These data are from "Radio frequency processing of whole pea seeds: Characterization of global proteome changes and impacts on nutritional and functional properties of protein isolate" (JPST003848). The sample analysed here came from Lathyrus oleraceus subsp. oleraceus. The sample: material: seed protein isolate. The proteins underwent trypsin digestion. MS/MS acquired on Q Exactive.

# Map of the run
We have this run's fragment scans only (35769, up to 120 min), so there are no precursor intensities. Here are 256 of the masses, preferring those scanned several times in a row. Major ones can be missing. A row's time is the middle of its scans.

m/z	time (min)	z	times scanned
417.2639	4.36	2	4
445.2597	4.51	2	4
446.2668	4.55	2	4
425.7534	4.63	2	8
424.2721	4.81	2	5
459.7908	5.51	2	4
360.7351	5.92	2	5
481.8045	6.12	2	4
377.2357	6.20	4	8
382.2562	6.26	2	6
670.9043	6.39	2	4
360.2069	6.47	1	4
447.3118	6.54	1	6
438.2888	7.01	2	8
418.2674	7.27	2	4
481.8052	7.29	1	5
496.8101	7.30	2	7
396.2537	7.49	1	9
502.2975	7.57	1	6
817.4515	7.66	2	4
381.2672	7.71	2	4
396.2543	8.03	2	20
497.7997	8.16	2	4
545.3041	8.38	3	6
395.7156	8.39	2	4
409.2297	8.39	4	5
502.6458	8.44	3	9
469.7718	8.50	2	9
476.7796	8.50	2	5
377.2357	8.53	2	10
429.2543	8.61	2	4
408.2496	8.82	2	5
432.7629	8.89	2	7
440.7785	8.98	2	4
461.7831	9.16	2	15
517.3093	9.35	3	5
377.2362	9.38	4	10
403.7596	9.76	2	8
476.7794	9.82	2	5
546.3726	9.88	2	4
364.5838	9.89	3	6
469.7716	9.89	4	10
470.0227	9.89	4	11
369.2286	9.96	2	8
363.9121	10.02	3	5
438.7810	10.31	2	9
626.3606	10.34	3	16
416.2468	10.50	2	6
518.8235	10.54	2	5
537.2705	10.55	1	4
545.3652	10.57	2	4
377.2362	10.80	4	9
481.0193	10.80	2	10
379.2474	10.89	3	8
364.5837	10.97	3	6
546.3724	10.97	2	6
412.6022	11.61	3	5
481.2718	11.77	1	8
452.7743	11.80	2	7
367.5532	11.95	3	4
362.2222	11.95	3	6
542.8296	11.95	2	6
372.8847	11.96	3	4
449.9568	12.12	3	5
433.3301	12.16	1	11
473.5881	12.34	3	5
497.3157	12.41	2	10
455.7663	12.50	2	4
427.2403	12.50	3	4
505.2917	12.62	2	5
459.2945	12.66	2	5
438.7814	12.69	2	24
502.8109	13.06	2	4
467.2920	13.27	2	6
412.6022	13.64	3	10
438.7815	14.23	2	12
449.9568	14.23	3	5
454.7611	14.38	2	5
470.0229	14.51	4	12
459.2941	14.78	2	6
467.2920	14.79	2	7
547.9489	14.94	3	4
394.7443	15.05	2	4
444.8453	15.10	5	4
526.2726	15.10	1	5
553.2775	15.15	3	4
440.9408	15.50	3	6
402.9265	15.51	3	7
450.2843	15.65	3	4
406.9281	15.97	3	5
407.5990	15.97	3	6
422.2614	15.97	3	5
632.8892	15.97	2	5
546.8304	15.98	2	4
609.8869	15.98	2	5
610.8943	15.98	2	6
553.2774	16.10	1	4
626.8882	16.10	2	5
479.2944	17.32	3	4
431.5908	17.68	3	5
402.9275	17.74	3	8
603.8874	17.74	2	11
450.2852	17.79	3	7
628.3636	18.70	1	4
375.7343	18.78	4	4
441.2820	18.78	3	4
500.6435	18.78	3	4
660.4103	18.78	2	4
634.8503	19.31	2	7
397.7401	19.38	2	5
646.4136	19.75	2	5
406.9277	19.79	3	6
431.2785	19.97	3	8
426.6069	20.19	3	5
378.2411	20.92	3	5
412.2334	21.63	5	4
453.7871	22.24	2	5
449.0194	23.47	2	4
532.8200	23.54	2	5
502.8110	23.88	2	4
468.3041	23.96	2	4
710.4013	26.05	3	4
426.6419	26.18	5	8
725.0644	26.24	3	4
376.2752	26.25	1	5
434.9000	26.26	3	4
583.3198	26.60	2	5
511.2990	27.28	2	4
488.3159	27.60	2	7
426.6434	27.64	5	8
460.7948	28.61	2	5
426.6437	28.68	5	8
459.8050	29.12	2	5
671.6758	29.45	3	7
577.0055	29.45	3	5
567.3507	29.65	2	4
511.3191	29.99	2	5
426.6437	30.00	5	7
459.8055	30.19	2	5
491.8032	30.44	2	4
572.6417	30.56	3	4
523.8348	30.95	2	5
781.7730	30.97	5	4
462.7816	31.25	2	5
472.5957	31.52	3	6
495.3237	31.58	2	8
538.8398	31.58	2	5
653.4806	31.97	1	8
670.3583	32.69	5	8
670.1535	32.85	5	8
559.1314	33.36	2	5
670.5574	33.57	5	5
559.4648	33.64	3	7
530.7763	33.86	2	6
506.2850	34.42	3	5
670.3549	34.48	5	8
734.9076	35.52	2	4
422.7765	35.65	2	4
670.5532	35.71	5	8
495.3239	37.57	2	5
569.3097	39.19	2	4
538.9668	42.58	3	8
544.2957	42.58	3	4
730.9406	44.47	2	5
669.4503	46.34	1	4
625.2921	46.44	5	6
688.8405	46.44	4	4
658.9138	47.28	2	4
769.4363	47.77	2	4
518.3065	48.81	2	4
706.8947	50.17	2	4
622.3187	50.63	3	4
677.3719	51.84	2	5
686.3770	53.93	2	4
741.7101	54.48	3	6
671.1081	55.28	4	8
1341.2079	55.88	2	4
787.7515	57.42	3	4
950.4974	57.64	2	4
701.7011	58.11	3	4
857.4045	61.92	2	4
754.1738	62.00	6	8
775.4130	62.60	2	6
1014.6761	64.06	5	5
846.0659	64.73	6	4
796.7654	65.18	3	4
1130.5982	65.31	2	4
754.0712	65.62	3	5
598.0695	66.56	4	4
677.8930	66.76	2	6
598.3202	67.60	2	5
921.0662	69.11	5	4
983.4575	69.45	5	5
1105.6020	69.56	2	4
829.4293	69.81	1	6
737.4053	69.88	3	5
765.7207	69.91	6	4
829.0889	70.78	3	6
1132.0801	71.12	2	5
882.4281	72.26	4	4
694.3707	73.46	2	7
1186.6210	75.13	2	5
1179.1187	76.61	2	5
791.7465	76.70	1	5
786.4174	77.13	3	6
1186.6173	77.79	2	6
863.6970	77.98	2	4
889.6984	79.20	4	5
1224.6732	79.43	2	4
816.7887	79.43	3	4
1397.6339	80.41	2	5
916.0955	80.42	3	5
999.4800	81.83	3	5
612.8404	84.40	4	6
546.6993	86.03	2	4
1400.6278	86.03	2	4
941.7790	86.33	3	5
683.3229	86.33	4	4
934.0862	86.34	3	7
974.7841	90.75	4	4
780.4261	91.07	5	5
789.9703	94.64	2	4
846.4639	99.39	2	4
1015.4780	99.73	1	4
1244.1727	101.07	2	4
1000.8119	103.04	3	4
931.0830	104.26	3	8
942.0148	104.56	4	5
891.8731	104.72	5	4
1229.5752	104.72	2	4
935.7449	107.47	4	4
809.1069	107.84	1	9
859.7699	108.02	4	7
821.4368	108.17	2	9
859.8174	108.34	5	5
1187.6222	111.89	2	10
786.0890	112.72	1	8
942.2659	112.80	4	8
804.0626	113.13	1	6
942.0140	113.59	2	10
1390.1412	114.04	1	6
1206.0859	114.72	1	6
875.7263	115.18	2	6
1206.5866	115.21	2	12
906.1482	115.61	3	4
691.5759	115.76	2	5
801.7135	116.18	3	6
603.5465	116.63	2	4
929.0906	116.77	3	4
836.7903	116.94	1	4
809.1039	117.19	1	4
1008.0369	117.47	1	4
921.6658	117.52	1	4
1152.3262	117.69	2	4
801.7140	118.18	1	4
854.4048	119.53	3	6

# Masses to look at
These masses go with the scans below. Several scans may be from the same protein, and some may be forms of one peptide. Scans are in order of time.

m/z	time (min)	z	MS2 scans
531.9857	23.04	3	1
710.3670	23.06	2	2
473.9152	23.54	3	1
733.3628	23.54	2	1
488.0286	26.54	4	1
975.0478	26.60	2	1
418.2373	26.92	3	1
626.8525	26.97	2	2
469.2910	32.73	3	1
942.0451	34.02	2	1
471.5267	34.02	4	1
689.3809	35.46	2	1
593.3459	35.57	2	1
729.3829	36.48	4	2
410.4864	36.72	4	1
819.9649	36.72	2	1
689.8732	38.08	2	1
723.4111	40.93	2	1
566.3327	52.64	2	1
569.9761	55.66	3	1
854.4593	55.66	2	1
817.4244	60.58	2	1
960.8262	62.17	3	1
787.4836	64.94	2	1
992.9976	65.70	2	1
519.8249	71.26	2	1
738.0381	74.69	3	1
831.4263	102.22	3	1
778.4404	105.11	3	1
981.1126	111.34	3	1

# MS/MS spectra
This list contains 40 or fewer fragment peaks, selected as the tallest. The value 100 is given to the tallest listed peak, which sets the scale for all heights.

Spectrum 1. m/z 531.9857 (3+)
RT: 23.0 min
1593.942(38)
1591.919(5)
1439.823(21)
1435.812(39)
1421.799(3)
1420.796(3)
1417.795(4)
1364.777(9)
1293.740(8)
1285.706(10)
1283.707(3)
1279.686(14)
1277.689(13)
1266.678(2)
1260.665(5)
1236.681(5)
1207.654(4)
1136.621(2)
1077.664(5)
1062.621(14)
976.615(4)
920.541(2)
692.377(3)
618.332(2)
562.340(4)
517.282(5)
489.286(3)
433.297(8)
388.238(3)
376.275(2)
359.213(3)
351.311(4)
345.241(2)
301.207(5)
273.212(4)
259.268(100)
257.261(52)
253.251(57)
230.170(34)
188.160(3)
Assignment: [TMT6plex]-ASETGK[TMT6plex]EGK[TMT6plex] (90%)
Peak assignments:
376.275	y1
433.297	y2
562.340	y3
976.615	y5
1077.664	y6
1293.740	y8
301.207	b1
388.238	b2
517.282	b3
618.332	b4
273.212	a1
489.286	a3
1593.942	p
230.170	whole tag

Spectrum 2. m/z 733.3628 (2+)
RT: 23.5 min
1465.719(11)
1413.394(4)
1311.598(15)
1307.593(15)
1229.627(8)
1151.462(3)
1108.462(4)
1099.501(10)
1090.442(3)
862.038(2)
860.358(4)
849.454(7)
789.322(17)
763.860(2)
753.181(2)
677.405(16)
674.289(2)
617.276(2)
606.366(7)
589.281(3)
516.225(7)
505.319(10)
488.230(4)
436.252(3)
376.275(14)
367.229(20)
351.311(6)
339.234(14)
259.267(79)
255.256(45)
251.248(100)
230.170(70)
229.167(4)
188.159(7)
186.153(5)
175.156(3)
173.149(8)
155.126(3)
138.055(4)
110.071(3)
Assignment: [+229.1629]-HC[+45.9877]TGDATEK[+229.1629] (90%)
Peak assignments:
376.275	y1
505.319	y2
606.366	y3
677.405	y4
849.454	y6
1099.501	y8
367.229	b1
516.225	b2
617.276	b3
674.289	b4
789.322	b5
860.358	b6
1090.442	b8
339.234	a1
488.230	a2
589.281	a3
1465.719	p
110.071	imm H
230.170	whole tag

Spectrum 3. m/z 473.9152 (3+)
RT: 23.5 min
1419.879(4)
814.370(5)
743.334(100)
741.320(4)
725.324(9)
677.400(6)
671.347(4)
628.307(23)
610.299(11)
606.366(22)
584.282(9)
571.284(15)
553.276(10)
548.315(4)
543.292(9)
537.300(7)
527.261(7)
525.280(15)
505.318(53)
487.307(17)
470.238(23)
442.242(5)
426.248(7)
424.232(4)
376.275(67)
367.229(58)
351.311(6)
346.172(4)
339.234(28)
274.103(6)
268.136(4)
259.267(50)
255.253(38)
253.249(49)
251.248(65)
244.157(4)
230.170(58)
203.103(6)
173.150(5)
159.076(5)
Compared with scan 2, this peptide measures about 45.99 Da lighter. Shared peaks include that scan's b1, y1, y2, y3 and y4. Moved by the same mass: scan 2's b2 to 470.238, b3 to 571.284, b4 to 628.307, b5 to 743.334, b6 to 814.370.
Assignment: [+229.1629]-HCTGDATEK[+229.1629] (90%)
Peak assignments:
376.275	y1
505.318	y2
606.366	y3
677.400	y4
527.261	y8++
367.229	b1
470.238	b2
571.284	b3
628.307	b4
743.334	b5
814.370	b6
487.307	y2-H2O
244.157	y2-H2O++
553.276	b3-H2O
610.299	b4-H2O
725.324	b5-H2O
339.234	a1
442.242	a2
543.292	a3
159.076	int(TG)
274.103	int(TGD)
230.170	whole tag

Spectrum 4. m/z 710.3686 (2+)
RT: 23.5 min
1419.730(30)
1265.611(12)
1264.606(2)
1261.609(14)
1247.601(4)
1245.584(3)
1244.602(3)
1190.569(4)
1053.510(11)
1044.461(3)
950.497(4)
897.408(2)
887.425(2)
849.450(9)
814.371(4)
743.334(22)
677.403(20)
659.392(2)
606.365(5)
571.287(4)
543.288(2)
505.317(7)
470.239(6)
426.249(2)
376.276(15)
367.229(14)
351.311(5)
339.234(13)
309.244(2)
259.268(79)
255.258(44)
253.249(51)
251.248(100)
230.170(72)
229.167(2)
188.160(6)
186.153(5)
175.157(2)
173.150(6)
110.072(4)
Same neutral mass as scan 3, in a different charge state and at about the same time. The peaks in common include scan 3's b2, b3, b5, b6, y1, y2, y3 and y4.
Assignment: [+229.1629]-HCTGDATEK[+229.1629] (90%)
Peak assignments:
376.276	y1
505.317	y2
606.365	y3
677.403	y4
849.450	y6
950.497	y7
1053.510	y8
367.229	b1
470.239	b2
571.287	b3
743.334	b5
814.371	b6
1044.461	b8
659.392	y4-H2O
897.408	b7-H2O
339.234	a1
543.288	a3
1419.730	p
110.072	imm H
230.170	whole tag

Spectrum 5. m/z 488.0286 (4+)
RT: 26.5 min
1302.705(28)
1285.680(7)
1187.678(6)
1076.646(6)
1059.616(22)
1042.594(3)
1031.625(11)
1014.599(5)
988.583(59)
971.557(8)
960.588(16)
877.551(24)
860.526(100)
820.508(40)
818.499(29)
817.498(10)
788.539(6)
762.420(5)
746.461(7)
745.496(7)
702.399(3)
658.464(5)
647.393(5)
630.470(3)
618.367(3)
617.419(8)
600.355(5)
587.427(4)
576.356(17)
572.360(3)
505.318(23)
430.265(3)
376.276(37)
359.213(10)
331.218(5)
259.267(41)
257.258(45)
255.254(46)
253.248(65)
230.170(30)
Assignment: [TMT6plex]-K[TMT6plex]ASDQAQDAAEK[TMT6plex] (99%)
Peak assignments:
376.276	y1
505.318	y2
576.356	y3
647.393	y4
762.420	y5
587.427	b1
658.464	b2
745.496	b3
860.526	b4
988.583	b5
1059.616	b6
1187.678	b7
1302.705	b8
971.557	b5-NH3
1042.594	b6-NH3
1285.680	b8-NH3
630.470	a2
960.588	a5
1031.625	a6
230.170	whole tag

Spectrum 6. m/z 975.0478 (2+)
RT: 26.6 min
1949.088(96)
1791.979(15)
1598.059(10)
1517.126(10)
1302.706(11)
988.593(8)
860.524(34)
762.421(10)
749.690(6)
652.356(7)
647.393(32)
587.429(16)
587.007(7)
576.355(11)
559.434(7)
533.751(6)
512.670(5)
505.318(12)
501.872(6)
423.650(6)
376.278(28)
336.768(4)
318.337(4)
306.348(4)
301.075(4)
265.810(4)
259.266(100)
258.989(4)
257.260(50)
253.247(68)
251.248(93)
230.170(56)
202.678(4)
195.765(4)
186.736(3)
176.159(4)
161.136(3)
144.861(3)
Same neutral mass as scan 5, at another charge and at about the same time. Recurring here: that scan's b4, b5, b8, y1, y2, y3, y4 and y5.
Assignment: [TMT6plex]-K[TMT6plex]ASDQAQDAAEK[TMT6plex] (99%)
Peak assignments:
376.278	y1
505.318	y2
576.355	y3
647.393	y4
762.421	y5
587.429	b1
860.524	b4
988.593	b5
1302.706	b8
559.434	a1
1949.088	p
230.170	whole tag

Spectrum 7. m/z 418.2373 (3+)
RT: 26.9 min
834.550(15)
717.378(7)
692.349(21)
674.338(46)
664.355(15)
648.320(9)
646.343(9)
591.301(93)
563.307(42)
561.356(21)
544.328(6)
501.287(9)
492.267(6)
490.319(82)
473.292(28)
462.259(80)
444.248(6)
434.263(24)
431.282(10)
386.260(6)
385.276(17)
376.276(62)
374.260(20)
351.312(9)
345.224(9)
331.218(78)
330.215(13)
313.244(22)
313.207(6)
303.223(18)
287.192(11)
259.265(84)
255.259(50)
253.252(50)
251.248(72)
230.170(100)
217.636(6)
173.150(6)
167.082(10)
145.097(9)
Assignment: [TMT6plex]-TMETANK[TMT6plex] (99%)
Peak assignments:
376.276	y1
490.319	y2
561.356	y3
331.218	b1
462.259	b2
591.301	b3
692.349	b4
473.292	y2-NH3
544.328	y3-NH3
444.248	b2-H2O
674.338	b4-H2O
303.223	a1
434.263	a2
563.307	a3
664.355	a4
230.170	whole tag

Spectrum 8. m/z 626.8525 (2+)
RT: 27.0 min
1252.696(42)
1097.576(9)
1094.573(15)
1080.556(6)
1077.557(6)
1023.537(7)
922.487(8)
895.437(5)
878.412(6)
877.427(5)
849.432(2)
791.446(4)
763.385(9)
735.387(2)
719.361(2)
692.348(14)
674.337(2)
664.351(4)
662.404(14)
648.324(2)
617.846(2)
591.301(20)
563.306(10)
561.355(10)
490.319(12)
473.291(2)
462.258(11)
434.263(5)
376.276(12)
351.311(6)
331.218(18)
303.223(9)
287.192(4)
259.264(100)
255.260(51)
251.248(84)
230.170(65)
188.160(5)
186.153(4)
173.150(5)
The same neutral mass as scan 7, at another charge and at about the same time. Shared peaks include that scan's b1, b2, b3, b4, y1, y2 and y3.
Assignment: [TMT6plex]-TMETANK[TMT6plex] (99%)
Peak assignments:
376.276	y1
490.319	y2
561.355	y3
662.404	y4
791.446	y5
922.487	y6
331.218	b1
462.258	b2
591.301	b3
692.348	b4
763.385	b5
877.427	b6
473.291	y2-NH3
674.337	b4-H2O
303.223	a1
434.263	a2
563.306	a3
664.351	a4
735.387	a5
849.432	a6
617.846	p-H2O++
1252.696	p
230.170	whole tag

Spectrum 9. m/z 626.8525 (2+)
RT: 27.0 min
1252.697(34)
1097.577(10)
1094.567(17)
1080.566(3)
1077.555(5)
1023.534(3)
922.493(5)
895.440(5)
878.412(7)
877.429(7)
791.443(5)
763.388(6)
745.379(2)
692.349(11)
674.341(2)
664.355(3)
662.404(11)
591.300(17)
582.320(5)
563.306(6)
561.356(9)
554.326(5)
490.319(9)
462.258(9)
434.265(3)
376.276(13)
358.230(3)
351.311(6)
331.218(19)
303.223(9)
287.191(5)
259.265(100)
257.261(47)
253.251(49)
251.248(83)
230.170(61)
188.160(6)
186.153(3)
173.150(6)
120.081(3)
The same precursor as scan 8 and at about the same time. Shared peaks include scan 8's b5, b6, y1, y2, y3, y4, y5 and y6.
Assignment: [TMT6plex]-TMETANK[TMT6plex] (99%)
Peak assignments:
376.276	y1
490.319	y2
561.356	y3
662.404	y4
791.443	y5
922.493	y6
331.218	b1
462.258	b2
591.300	b3
692.349	b4
763.388	b5
877.429	b6
674.341	b4-H2O
745.379	b5-H2O
303.223	a1
434.265	a2
563.306	a3
664.355	a4
1252.697	p
230.170	whole tag

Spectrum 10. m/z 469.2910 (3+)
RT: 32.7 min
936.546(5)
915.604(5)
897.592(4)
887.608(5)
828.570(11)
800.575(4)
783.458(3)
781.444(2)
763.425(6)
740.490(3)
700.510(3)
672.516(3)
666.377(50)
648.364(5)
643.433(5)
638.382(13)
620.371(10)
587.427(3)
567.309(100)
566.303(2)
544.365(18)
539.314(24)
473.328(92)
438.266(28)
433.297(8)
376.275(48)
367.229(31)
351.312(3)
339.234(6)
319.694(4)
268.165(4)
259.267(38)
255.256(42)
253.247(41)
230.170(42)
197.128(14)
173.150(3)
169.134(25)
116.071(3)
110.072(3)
Assignment: [TMT6plex]-HAEVPVAPK[TMT6plex] (99%)
Peak assignments:
376.275	y1
473.328	y2
544.365	y3
643.433	y4
740.490	y5
367.229	b1
438.266	b2
567.309	b3
666.377	b4
763.425	b5
648.364	b4-H2O
339.234	a1
539.314	a3
638.382	a4
169.134	int(VP-CO)
197.128	int(VP)
268.165	int(PVA)
110.072	imm H
230.170	whole tag

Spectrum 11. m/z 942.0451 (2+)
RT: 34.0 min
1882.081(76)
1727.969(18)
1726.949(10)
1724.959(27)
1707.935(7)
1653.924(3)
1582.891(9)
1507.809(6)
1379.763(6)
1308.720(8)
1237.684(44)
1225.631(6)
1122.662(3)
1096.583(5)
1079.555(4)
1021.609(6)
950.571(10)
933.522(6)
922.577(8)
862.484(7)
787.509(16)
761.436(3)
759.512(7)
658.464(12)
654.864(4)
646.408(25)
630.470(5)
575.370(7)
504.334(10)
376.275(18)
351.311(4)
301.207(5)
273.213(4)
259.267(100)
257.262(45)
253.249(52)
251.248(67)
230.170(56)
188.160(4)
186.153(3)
Assignment: [TMT6plex]-AK[TMT6plex]EYATDAAQK[TMT6plex] (99%)
Peak assignments:
376.275	y1
504.334	y2
575.370	y3
646.408	y4
761.436	y5
862.484	y6
933.522	y7
1096.583	y8
1225.631	y9
1582.891	y10
301.207	b1
658.464	b2
787.509	b3
950.571	b4
1021.609	b5
1122.662	b6
1237.684	b7
1308.720	b8
654.864	b8++
1379.763	b9
1507.809	b10
1079.555	y8-NH3
273.213	a1
630.470	a2
759.512	a3
922.577	a4
230.170	whole tag

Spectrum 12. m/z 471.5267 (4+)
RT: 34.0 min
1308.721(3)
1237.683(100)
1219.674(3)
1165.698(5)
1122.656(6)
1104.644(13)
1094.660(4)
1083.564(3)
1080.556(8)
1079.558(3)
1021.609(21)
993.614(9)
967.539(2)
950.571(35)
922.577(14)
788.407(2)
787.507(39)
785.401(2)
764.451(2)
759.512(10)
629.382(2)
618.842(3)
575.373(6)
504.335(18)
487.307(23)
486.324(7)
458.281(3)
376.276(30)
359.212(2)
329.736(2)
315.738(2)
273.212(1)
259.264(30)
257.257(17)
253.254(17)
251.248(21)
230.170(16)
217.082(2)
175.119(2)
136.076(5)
The same neutral mass as scan 11, at another charge and at about the same time. The peaks in common include scan 11's b4, b5, b6, b7, b8, y1, y2 and y3.
Assignment: [TMT6plex]-AK[TMT6plex]EYATDAAQK[TMT6plex] (99%)
Peak assignments:
376.276	y1
504.335	y2
575.373	y3
329.736	b2++
787.507	b3
950.571	b4
1021.609	b5
1122.656	b6
1237.683	b7
1308.721	b8
486.324	y2-H2O
487.307	y2-NH3
629.382	y4-NH3
1079.558	y8-NH3
1104.644	b6-H2O
1219.674	b7-H2O
273.212	a1
759.512	a3
922.577	a4
993.614	a5
1094.660	a6
217.082	int(TD)
136.076	imm Y
230.170	whole tag

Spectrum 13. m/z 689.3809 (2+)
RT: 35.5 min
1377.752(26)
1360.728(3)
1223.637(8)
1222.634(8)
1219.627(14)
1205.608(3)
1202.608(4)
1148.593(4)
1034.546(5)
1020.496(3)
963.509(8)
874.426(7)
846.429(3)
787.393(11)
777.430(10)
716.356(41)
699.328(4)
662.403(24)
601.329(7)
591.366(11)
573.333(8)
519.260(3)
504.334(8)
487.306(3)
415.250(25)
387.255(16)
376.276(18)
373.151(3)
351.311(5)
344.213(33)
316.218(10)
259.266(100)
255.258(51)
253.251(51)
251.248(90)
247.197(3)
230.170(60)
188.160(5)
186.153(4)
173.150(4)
Assignment: [TMT6plex]-NAWDASQK[TMT6plex] (99%)
Peak assignments:
376.276	y1
504.334	y2
591.366	y3
662.403	y4
777.430	y5
963.509	y6
1034.546	y7
344.213	b1
415.250	b2
601.329	b3
716.356	b4
787.393	b5
874.426	b6
487.306	y2-NH3
699.328	b4-NH3
316.218	a1
387.255	a2
573.333	a3
846.429	a6
1377.752	p
373.151	int(AWD)
230.170	whole tag

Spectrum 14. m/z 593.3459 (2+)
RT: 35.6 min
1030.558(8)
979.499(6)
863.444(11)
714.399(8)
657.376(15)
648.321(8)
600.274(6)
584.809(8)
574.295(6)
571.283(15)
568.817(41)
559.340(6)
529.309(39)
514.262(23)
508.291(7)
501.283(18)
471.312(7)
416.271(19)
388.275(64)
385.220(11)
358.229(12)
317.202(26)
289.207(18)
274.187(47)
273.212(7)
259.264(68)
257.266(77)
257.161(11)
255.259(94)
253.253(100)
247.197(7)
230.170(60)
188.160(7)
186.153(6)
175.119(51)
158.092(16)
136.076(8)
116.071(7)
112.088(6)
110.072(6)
Assignment: [TMT6plex]-QLADGPSIR (80%); or another sequence or form (20%)
Peak assignments:
175.119	y1
529.309	y5
358.229	b1
471.312	b2
657.376	b4
714.399	b5
158.092	y1-NH3
112.088	imm R-NH3
230.170	whole tag

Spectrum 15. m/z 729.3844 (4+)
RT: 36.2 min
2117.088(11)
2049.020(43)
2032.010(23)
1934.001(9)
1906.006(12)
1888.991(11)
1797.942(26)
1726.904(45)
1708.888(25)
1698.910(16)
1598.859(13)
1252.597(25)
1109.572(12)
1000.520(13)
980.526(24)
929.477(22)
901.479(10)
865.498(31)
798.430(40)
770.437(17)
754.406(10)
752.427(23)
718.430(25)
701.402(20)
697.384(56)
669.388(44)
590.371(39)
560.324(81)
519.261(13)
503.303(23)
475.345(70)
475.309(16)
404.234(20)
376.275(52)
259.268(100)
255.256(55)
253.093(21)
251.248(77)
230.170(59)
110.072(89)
Assignment: [TMT6plex]-SSVGHTPSK[TMT6plex]EEEAHDFQDVK[TMT6plex] (99%)
Peak assignments:
376.275	y1
475.345	y2
590.371	y3
718.430	y4
865.498	y5
980.526	y6
2117.088	y14
1109.572	y15++
404.234	b2
503.303	b3
560.324	b4
697.384	b5
798.430	b6
1726.904	b12
1797.942	b13
701.402	y4-NH3
1708.888	b12-H2O
2032.010	b15-H2O
475.309	a3
669.388	a5
770.437	a6
1698.910	a12
253.093	int(HD)
929.477	int(PSK[TMT6plex]EEE)
110.072	imm H
230.170	whole tag

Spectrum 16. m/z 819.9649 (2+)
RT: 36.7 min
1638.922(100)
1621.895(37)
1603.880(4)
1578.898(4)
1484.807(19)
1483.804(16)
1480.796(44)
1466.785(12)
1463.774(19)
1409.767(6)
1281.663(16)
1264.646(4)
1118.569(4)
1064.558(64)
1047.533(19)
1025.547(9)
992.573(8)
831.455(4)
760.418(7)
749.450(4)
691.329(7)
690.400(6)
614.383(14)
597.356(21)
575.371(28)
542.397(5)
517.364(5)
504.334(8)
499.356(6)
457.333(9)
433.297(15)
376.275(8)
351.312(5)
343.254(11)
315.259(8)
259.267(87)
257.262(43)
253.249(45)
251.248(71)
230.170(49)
Assignment: [TMT6plex]-IRDYATDAAGK[TMT6plex] (99%)
Peak assignments:
376.275	y1
433.297	y2
504.334	y3
575.371	y4
690.400	y5
1025.547	y8
343.254	b1
499.356	b2
614.383	b3
1064.558	b7
597.356	b3-NH3
760.418	b4-NH3
831.455	b5-NH3
1047.533	b7-NH3
1118.569	b8-NH3
315.259	a1
1638.922	p
230.170	whole tag

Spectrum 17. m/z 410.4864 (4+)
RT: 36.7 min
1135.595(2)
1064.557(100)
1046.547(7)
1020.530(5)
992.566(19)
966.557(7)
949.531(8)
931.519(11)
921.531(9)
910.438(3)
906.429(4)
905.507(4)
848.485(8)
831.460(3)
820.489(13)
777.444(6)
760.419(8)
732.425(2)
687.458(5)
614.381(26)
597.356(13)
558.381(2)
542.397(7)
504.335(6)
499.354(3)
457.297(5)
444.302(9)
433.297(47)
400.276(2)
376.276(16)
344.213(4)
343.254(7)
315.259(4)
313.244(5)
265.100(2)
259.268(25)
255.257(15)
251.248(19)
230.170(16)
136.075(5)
Same neutral mass as scan 16, in a different charge state and at about the same time. The peaks in common include scan 16's b1, b2, b3, b7, y1, y2 and y3.
Assignment: [TMT6plex]-IRDYATDAAGK[TMT6plex] (99%)
Peak assignments:
376.276	y1
433.297	y2
504.335	y3
343.254	b1
499.354	b2
614.381	b3
777.444	b4
848.485	b5
949.531	b6
1064.557	b7
1135.595	b8
597.356	b3-NH3
760.419	b4-NH3
831.460	b5-NH3
931.519	b6-H2O
1046.547	b7-H2O
315.259	a1
820.489	a5
921.531	a6
136.075	imm Y
230.170	whole tag

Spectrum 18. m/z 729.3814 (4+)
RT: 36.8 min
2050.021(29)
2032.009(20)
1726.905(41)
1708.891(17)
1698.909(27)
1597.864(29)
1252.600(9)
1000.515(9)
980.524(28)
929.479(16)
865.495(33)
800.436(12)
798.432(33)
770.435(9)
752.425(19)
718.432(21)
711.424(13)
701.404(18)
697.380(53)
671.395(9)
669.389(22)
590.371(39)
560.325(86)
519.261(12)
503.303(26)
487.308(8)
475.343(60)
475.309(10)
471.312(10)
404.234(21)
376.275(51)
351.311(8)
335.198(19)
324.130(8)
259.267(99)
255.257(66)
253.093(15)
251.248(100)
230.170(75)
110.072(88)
The same precursor as scan 15. Recurring here: scan 15's b6, b12, y1, y2, y3, y4, y5 and y6.
Assignment: [TMT6plex]-SSVGHTPSK[TMT6plex]EEEAHDFQDVK[TMT6plex] (99%)
Peak assignments:
376.275	y1
475.343	y2
590.371	y3
718.432	y4
865.495	y5
980.524	y6
404.234	b2
503.303	b3
560.325	b4
697.380	b5
798.432	b6
1597.864	b11
1726.905	b12
2050.021	b15
701.404	y4-NH3
1708.891	b12-H2O
2032.009	b15-H2O
475.309	a3
669.389	a5
770.435	a6
1698.909	a12
253.093	int(HD)
324.130	int(AHD)
487.308	int(K[TMT6plex]E)
671.395	int(PSK[TMT6plex]E)
800.436	int(PSK[TMT6plex]EE)
929.479	int(PSK[TMT6plex]EEE)
110.072	imm H
230.170	whole tag

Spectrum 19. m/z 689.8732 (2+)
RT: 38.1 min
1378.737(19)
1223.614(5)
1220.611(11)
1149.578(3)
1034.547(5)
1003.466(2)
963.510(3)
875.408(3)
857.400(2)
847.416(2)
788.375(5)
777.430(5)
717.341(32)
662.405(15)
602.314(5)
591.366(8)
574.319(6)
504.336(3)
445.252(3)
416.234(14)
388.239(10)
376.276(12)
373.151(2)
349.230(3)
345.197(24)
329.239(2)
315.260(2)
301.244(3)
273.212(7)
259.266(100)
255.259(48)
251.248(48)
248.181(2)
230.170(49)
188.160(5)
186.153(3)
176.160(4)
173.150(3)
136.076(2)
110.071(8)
Relative to scan 13, the neutral mass is about 0.98 Da heavier. Recurring here: scan 13's y1, y2, y3, y4, y5, y6 and y7. Moved by the same mass: that scan's b1 to 345.197, b2 to 416.234, b3 to 602.314, b4 to 717.341, b5 to 788.375.
Assignment: [TMT6plex]-N[Deamidated]AWDASQK[TMT6plex] (99%)
Peak assignments:
376.276	y1
504.336	y2
591.366	y3
662.405	y4
777.430	y5
963.510	y6
1034.547	y7
345.197	b1
416.234	b2
602.314	b3
717.341	b4
788.375	b5
875.408	b6
1003.466	b7
857.400	b6-H2O
388.239	a2
574.319	a3
847.416	a6
1378.737	p
373.151	int(AWD)
230.170	whole tag

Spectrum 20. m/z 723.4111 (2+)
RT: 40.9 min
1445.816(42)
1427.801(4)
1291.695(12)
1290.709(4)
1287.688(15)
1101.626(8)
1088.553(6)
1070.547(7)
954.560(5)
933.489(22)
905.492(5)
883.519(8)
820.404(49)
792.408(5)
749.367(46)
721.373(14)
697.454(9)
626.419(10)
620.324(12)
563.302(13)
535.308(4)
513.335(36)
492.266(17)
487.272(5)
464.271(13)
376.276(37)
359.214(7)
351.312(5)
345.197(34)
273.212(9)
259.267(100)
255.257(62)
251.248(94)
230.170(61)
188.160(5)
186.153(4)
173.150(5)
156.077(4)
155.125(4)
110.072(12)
Assignment: [TMT6plex]-DFAGEALHK[TMT6plex] (99%)
Peak assignments:
376.276	y1
513.335	y2
626.419	y3
697.454	y4
883.519	y6
954.560	y7
1101.626	y8
345.197	b1
492.266	b2
563.302	b3
620.324	b4
749.367	b5
820.404	b6
933.489	b7
1070.547	b8
464.271	a2
535.308	a3
721.373	a5
792.408	a6
905.492	a7
1445.816	p
110.072	imm H
230.170	whole tag

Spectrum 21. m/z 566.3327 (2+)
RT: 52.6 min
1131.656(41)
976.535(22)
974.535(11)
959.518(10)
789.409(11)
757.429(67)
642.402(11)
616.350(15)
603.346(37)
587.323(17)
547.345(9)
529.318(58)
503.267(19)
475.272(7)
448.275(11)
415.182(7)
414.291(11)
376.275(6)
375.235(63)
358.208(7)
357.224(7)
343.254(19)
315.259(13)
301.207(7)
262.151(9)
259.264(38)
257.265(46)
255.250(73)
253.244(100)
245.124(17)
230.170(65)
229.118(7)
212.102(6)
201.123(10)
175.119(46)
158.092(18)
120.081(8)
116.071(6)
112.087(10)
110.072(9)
Assignment: [TMT6plex]-LADLDLSR (99%)
Peak assignments:
175.119	y1
262.151	y2
375.235	y3
603.346	y5
789.409	y7
343.254	b1
414.291	b2
529.318	b3
642.402	b4
757.429	b5
158.092	y1-NH3
245.124	y2-NH3
357.224	y3-H2O
358.208	y3-NH3
315.259	a1
1131.656	p
201.123	int(LS)
229.118	int(DL)
415.182	int(ADLD)
112.087	imm R-NH3
230.170	whole tag

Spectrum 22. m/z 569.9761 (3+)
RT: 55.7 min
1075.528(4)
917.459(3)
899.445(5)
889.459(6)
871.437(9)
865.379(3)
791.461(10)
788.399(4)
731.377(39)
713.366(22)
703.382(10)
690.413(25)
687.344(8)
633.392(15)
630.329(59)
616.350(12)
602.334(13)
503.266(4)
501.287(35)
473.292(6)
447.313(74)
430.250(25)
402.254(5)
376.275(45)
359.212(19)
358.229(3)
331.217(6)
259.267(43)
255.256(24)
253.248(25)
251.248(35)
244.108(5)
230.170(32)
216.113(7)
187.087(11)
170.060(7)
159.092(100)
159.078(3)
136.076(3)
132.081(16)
Assignment: [TMT6plex]-EAAETWTGWAK[TMT6plex] (99%)
Peak assignments:
376.275	y1
447.313	y2
633.392	y3
690.413	y4
791.461	y5
359.212	b1
430.250	b2
501.287	b3
630.329	b4
731.377	b5
917.459	b6
1075.528	b8
713.366	b5-H2O
899.445	b6-H2O
331.217	a1
402.254	a2
473.292	a3
602.334	a4
703.382	a5
889.459	a6
159.078	int(TG)
216.113	int(GW-CO)
244.108	int(GW)
159.092	imm W
230.170	whole tag

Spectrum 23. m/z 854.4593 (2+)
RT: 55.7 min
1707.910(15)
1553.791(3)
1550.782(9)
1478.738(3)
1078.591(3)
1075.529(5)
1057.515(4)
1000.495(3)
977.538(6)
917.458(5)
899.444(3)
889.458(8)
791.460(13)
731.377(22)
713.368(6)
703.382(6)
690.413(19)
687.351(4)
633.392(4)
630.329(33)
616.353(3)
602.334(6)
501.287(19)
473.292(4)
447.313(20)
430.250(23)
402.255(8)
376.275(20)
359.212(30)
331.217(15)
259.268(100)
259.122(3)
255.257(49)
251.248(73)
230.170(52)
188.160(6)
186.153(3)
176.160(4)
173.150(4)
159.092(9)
Same neutral mass as scan 22, in a different charge state and at about the same time. Shared peaks include scan 22's b5, b6, b8, y1, y2, y3, y4 and y5.
Assignment: [TMT6plex]-EAAETWTGWAK[TMT6plex] (99%)
Peak assignments:
376.275	y1
447.313	y2
633.392	y3
690.413	y4
791.460	y5
977.538	y6
1078.591	y7
359.212	b1
430.250	b2
501.287	b3
630.329	b4
731.377	b5
917.458	b6
1075.529	b8
713.368	b5-H2O
899.444	b6-H2O
1000.495	b7-H2O
1057.515	b8-H2O
331.217	a1
402.255	a2
473.292	a3
602.334	a4
703.382	a5
889.458	a6
1707.910	p
159.092	imm W
230.170	whole tag

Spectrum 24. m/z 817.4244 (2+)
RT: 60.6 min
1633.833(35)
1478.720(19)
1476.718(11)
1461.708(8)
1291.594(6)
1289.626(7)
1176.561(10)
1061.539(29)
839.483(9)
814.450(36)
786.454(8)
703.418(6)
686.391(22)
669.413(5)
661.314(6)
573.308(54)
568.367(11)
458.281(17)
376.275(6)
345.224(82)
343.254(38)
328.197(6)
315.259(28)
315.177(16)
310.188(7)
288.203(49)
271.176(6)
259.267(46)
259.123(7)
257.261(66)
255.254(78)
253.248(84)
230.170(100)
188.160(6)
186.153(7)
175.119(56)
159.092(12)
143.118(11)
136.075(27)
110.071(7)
Assignment: [TMT6plex]-IDDLQWSSDGIR (99%)
Peak assignments:
175.119	y1
288.203	y2
345.224	y3
1061.539	y9
1176.561	y10
1291.594	y11
343.254	b1
458.281	b2
573.308	b3
686.391	b4
814.450	b5
1289.626	b9
271.176	y2-NH3
328.197	y3-NH3
315.259	a1
786.454	a5
1633.833	p
159.092	imm W
230.170	whole tag

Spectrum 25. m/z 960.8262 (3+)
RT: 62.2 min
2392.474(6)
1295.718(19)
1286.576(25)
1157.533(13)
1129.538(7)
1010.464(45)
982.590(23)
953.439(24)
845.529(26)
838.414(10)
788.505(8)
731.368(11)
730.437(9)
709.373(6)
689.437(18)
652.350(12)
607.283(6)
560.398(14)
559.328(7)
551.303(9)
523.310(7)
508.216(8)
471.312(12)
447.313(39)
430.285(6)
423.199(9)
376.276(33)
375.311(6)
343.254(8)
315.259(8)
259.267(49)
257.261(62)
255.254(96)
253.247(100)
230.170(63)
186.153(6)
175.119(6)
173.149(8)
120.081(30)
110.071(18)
Assignment: [TMT6plex]-TGYTGEDGFEISVPSEHGVELAK[TMT6plex] (99%)
Peak assignments:
376.276	y1
447.313	y2
560.398	y3
689.437	y4
788.505	y5
845.529	y6
982.590	y7
1295.718	y10
551.303	b3
652.350	b4
709.373	b5
838.414	b6
953.439	b7
1010.464	b8
1157.533	b9
1286.576	b10
430.285	y2-NH3
523.310	a3
1129.538	a9
423.199	int(EHGV)
508.216	int(PSEHG)
607.283	int(PSEHGV)
110.071	imm H
120.081	imm F
230.170	whole tag

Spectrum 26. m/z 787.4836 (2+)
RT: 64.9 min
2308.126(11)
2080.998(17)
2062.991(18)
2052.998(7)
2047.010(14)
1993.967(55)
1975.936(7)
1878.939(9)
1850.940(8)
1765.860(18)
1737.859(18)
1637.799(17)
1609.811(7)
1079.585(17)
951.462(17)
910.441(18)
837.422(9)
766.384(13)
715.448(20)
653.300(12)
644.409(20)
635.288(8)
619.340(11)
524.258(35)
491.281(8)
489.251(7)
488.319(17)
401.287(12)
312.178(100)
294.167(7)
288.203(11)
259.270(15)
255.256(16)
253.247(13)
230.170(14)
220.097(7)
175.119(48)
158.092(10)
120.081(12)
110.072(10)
Assignment: no confident match

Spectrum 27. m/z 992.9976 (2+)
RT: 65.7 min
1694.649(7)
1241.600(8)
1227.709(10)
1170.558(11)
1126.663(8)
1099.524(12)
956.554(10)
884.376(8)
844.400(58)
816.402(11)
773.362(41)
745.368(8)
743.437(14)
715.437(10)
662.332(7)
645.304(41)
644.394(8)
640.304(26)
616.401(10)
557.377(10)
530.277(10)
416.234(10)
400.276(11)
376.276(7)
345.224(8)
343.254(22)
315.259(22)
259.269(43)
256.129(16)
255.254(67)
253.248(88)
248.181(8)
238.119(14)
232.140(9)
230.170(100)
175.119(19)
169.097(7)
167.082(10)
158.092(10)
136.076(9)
Assignment: [TMT6plex]-LGPFAALSDEDSYQSR (90%)
Peak assignments:
175.119	y1
640.304	y5
884.376	y7
343.254	b1
400.276	b2
644.394	b4
715.437	b5
158.092	y1-NH3
315.259	a1
616.401	a4
136.076	imm Y
230.170	whole tag
Looks chimeric with: [TMT6plex]-ADNDQAPSAAAPASQQTGLNVGELVIGR (3+, m/z 993.85): y2 232.140, y3 345.224, b2 416.234, b3 530.277, y5 557.377, b4 645.304, y7 743.437, b5 773.362, b6 844.400, y9 956.554, b9 1099.524, y11 1126.663, b10 1170.558, y12 1227.709, b11 1241.600

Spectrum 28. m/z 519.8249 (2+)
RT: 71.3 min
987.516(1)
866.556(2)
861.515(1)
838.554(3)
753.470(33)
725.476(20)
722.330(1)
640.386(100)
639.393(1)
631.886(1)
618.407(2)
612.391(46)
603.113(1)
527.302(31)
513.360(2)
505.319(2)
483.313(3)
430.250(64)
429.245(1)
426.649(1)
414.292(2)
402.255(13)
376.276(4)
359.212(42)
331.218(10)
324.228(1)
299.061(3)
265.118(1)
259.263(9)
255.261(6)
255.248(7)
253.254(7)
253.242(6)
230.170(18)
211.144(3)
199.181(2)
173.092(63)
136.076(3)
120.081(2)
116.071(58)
Assignment: [TMT6plex]-EAPLLLGP (99%)
Peak assignments:
116.071	y1
173.092	y2
359.212	b1
430.250	b2
527.302	b3
640.386	b4
753.470	b5
866.556	b6
331.218	a1
402.255	a2
612.391	a4
725.476	a5
211.144	int(PL)
324.228	int(PLL)
230.170	whole tag

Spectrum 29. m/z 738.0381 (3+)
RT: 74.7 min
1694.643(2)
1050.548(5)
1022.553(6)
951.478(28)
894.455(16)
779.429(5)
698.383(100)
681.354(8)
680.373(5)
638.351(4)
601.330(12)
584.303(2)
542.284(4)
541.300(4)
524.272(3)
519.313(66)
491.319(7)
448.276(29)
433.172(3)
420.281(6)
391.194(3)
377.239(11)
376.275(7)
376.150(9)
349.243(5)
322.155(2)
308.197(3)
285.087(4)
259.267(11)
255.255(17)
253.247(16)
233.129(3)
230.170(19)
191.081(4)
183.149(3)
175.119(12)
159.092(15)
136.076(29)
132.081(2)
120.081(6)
Assignment: [TMT6plex]-FAAPYDGVYWDPPLSER (99%)
Peak assignments:
175.119	y1
391.194	y3
601.330	y5
698.383	y6
377.239	b1
448.276	b2
519.313	b3
779.429	b5
894.455	b6
951.478	b7
1050.548	b8
584.303	y5-NH3
680.373	y6-H2O
681.354	y6-NH3
349.243	a1
420.281	a2
491.319	a3
1022.553	a8
308.197	int(PPL)
376.150	int(PYD)
433.172	int(PYDG)
524.272	int(PPLSE)
120.081	imm F
136.076	imm Y
159.092	imm W
230.170	whole tag

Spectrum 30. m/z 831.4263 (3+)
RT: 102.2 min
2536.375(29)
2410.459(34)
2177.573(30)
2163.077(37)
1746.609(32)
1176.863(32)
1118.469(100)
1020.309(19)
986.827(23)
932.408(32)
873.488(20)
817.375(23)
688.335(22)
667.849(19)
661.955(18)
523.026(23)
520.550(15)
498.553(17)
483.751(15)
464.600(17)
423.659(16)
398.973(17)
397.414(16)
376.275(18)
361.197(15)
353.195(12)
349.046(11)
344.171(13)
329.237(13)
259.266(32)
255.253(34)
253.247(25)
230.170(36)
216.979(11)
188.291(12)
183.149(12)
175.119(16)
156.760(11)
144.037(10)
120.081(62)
Assignment: [TMT6plex]-VEDDEDEGVFALATALNLWR (90%)
Peak assignments:
175.119	y1
361.197	y2
873.488	y7
329.237	b1
688.335	b4
817.375	b5
932.408	b6
1118.469	b8
344.171	y2-NH3
120.081	imm F
230.170	whole tag

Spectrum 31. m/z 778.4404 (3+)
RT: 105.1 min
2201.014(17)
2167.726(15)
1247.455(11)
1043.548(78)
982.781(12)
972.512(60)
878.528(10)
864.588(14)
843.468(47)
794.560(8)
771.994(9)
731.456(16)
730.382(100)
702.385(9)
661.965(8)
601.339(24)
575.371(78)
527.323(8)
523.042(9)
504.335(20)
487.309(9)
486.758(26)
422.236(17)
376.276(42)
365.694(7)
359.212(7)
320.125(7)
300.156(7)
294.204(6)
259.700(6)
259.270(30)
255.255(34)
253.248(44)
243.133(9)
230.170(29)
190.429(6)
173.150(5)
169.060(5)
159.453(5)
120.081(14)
Assignment: [TMT6plex]-ELEELEALLADFGVAQK[TMT6plex] (99%)
Peak assignments:
376.276	y1
504.335	y2
575.371	y3
731.456	y5
878.528	y6
359.212	b1
601.339	b3
730.382	b4
843.468	b5
972.512	b6
1043.548	b7
487.309	y2-NH3
702.385	a4
243.133	int(LE)
300.156	int(LAD)
320.125	int(DFG)
120.081	imm F
230.170	whole tag

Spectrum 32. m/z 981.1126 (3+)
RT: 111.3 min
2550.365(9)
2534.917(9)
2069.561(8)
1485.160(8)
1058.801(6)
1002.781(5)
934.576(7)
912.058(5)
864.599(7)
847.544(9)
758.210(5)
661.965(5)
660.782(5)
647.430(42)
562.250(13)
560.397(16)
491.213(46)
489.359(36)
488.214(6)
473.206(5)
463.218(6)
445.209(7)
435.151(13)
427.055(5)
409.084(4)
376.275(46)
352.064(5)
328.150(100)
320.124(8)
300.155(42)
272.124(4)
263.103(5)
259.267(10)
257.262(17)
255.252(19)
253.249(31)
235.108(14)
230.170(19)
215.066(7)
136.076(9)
Assignment: [+42.0106]-GDLYALDFDGVIC[+45.9877]DSC[+45.9877]GESSLSALK[+229.1629] (90%)
Peak assignments:
376.275	y1
489.359	y2
560.397	y3
647.430	y4
847.544	y6
934.576	y7
215.066	b2
328.150	b3
491.213	b4
562.250	b5
473.206	b4-H2O
300.155	a3
463.218	a4
235.108	int(YA)
263.103	int(DF)
272.124	int(DGV)
320.124	int(FDG)
352.064	int(C[+45.9877]DS)
409.084	int(DSC[+45.9877]G)
435.151	int(DFDG)
136.076	imm Y
230.170	whole tag

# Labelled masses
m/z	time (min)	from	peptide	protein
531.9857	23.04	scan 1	[TMT6plex]-ASETGK[TMT6plex]EGK[TMT6plex]	Uncharacterized protein (A0A9D5AKI1)
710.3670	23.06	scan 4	[+229.1629]-HCTGDATEK[+229.1629]	Uncharacterized protein (A0A9D5AKI1)
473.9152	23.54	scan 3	[+229.1629]-HCTGDATEK[+229.1629]	Uncharacterized protein (A0A9D5AKI1)
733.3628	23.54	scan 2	[+229.1629]-HC[+45.9877]TGDATEK[+229.1629]	Uncharacterized protein (A0A9D5AKI1)
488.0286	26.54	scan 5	[TMT6plex]-K[TMT6plex]ASDQAQDAAEK[TMT6plex]	Uncharacterized protein (A0A9D5AKI1)
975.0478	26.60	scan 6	[TMT6plex]-K[TMT6plex]ASDQAQDAAEK[TMT6plex]	Uncharacterized protein (A0A9D5AKI1)
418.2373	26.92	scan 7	[TMT6plex]-TMETANK[TMT6plex]	Uncharacterized protein (A0A9D5AKI1)
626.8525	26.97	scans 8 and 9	[TMT6plex]-TMETANK[TMT6plex]	Uncharacterized protein (A0A9D5AKI1)
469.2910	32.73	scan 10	[TMT6plex]-HAEVPVAPK[TMT6plex]	Uncharacterized protein (A0A9D4WKW1)
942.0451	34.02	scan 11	[TMT6plex]-AK[TMT6plex]EYATDAAQK[TMT6plex]	Uncharacterized protein (A0A9D5AKI1)
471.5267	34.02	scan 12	[TMT6plex]-AK[TMT6plex]EYATDAAQK[TMT6plex]	Uncharacterized protein (A0A9D5AKI1)
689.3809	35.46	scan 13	[TMT6plex]-NAWDASQK[TMT6plex]	Uncharacterized protein (A0A9D5AKI1)
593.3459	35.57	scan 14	[TMT6plex]-QLADGPSIR (uncertain)	GDCST, if the peptide is right
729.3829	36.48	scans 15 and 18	[TMT6plex]-SSVGHTPSK[TMT6plex]EEEAHDFQDVK[TMT6plex]	Uncharacterized protein (A0A9D5AKI1)
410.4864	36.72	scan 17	[TMT6plex]-IRDYATDAAGK[TMT6plex]	Uncharacterized protein (A0A9D5AKI1)
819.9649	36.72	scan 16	[TMT6plex]-IRDYATDAAGK[TMT6plex]	Uncharacterized protein (A0A9D5AKI1)
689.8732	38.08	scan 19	[TMT6plex]-N[Deamidated]AWDASQK[TMT6plex]	Uncharacterized protein (A0A9D5AKI1)
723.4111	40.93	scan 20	[TMT6plex]-DFAGEALHK[TMT6plex]	Uncharacterized protein (A0A9D5AKI1)
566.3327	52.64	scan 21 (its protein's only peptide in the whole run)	[TMT6plex]-LADLDLSR	Leucine-rich repeat-containing N-terminal plant-type domain-containing protein (A0A9D4X4H5) (rests on one peptide)
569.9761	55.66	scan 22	[TMT6plex]-EAAETWTGWAK[TMT6plex]	Uncharacterized protein (A0A9D5AKI1)
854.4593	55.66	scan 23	[TMT6plex]-EAAETWTGWAK[TMT6plex]	Uncharacterized protein (A0A9D5AKI1)
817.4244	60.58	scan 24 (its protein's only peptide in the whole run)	[TMT6plex]-IDDLQWSSDGIR	Actin-interacting protein 1-2 (A0A9D4VGM4) (rests on one peptide)
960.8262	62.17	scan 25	[TMT6plex]-TGYTGEDGFEISVPSEHGVELAK[TMT6plex]	GDCST
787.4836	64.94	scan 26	unknown	-
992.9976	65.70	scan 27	[TMT6plex]-LGPFAALSDEDSYQSR	Hydroxymethylglutaryl-CoA synthase (A0A9D4YIV0)
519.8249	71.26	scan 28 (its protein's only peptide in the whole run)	[TMT6plex]-EAPLLLGP	TOG domain-containing protein (A0A9D4VYD5) (rests on one peptide)
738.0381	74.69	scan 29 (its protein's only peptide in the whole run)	[TMT6plex]-FAAPYDGVYWDPPLSER	1,4-alpha-glucan-branching enzyme 1, chloroplastic/amyloplastic (A0A9D4WIV8) (rests on one peptide)
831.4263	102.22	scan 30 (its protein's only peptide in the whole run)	[TMT6plex]-VEDDEDEGVFALATALNLWR	Protein BCCIP homolog (A0A9D4VL39) (rests on one peptide)
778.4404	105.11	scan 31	[TMT6plex]-ELEELEALLADFGVAQK[TMT6plex]	Uncharacterized protein (A0A9D4WKW1)
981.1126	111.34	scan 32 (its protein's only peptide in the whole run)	[+42.0106]-GDLYALDFDGVIC[+45.9877]DSC[+45.9877]GESSLSALK[+229.1629]	HAD-like domain-containing protein (A0A9D5B041) (rests on one peptide)

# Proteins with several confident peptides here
- Scans 1, 2, 3, 4, 5, 6, 7, 8, 9, 11, 12, 13, 15, 16, 17, 18, 19, 20, 22 and 23: 10 peptides of Uncharacterized protein (KIW84_040763, A0A9D5AKI1). These scans cover residues 24-43, 46-72, 119-130, 134-152, 155-163 and 178-197 of its 460 residues.
- Scans 10 and 31: 2 peptides of Uncharacterized protein (KIW84_050953, A0A9D4WKW1). These scans cover residues 141-149 and 164-180 of its 317 residues.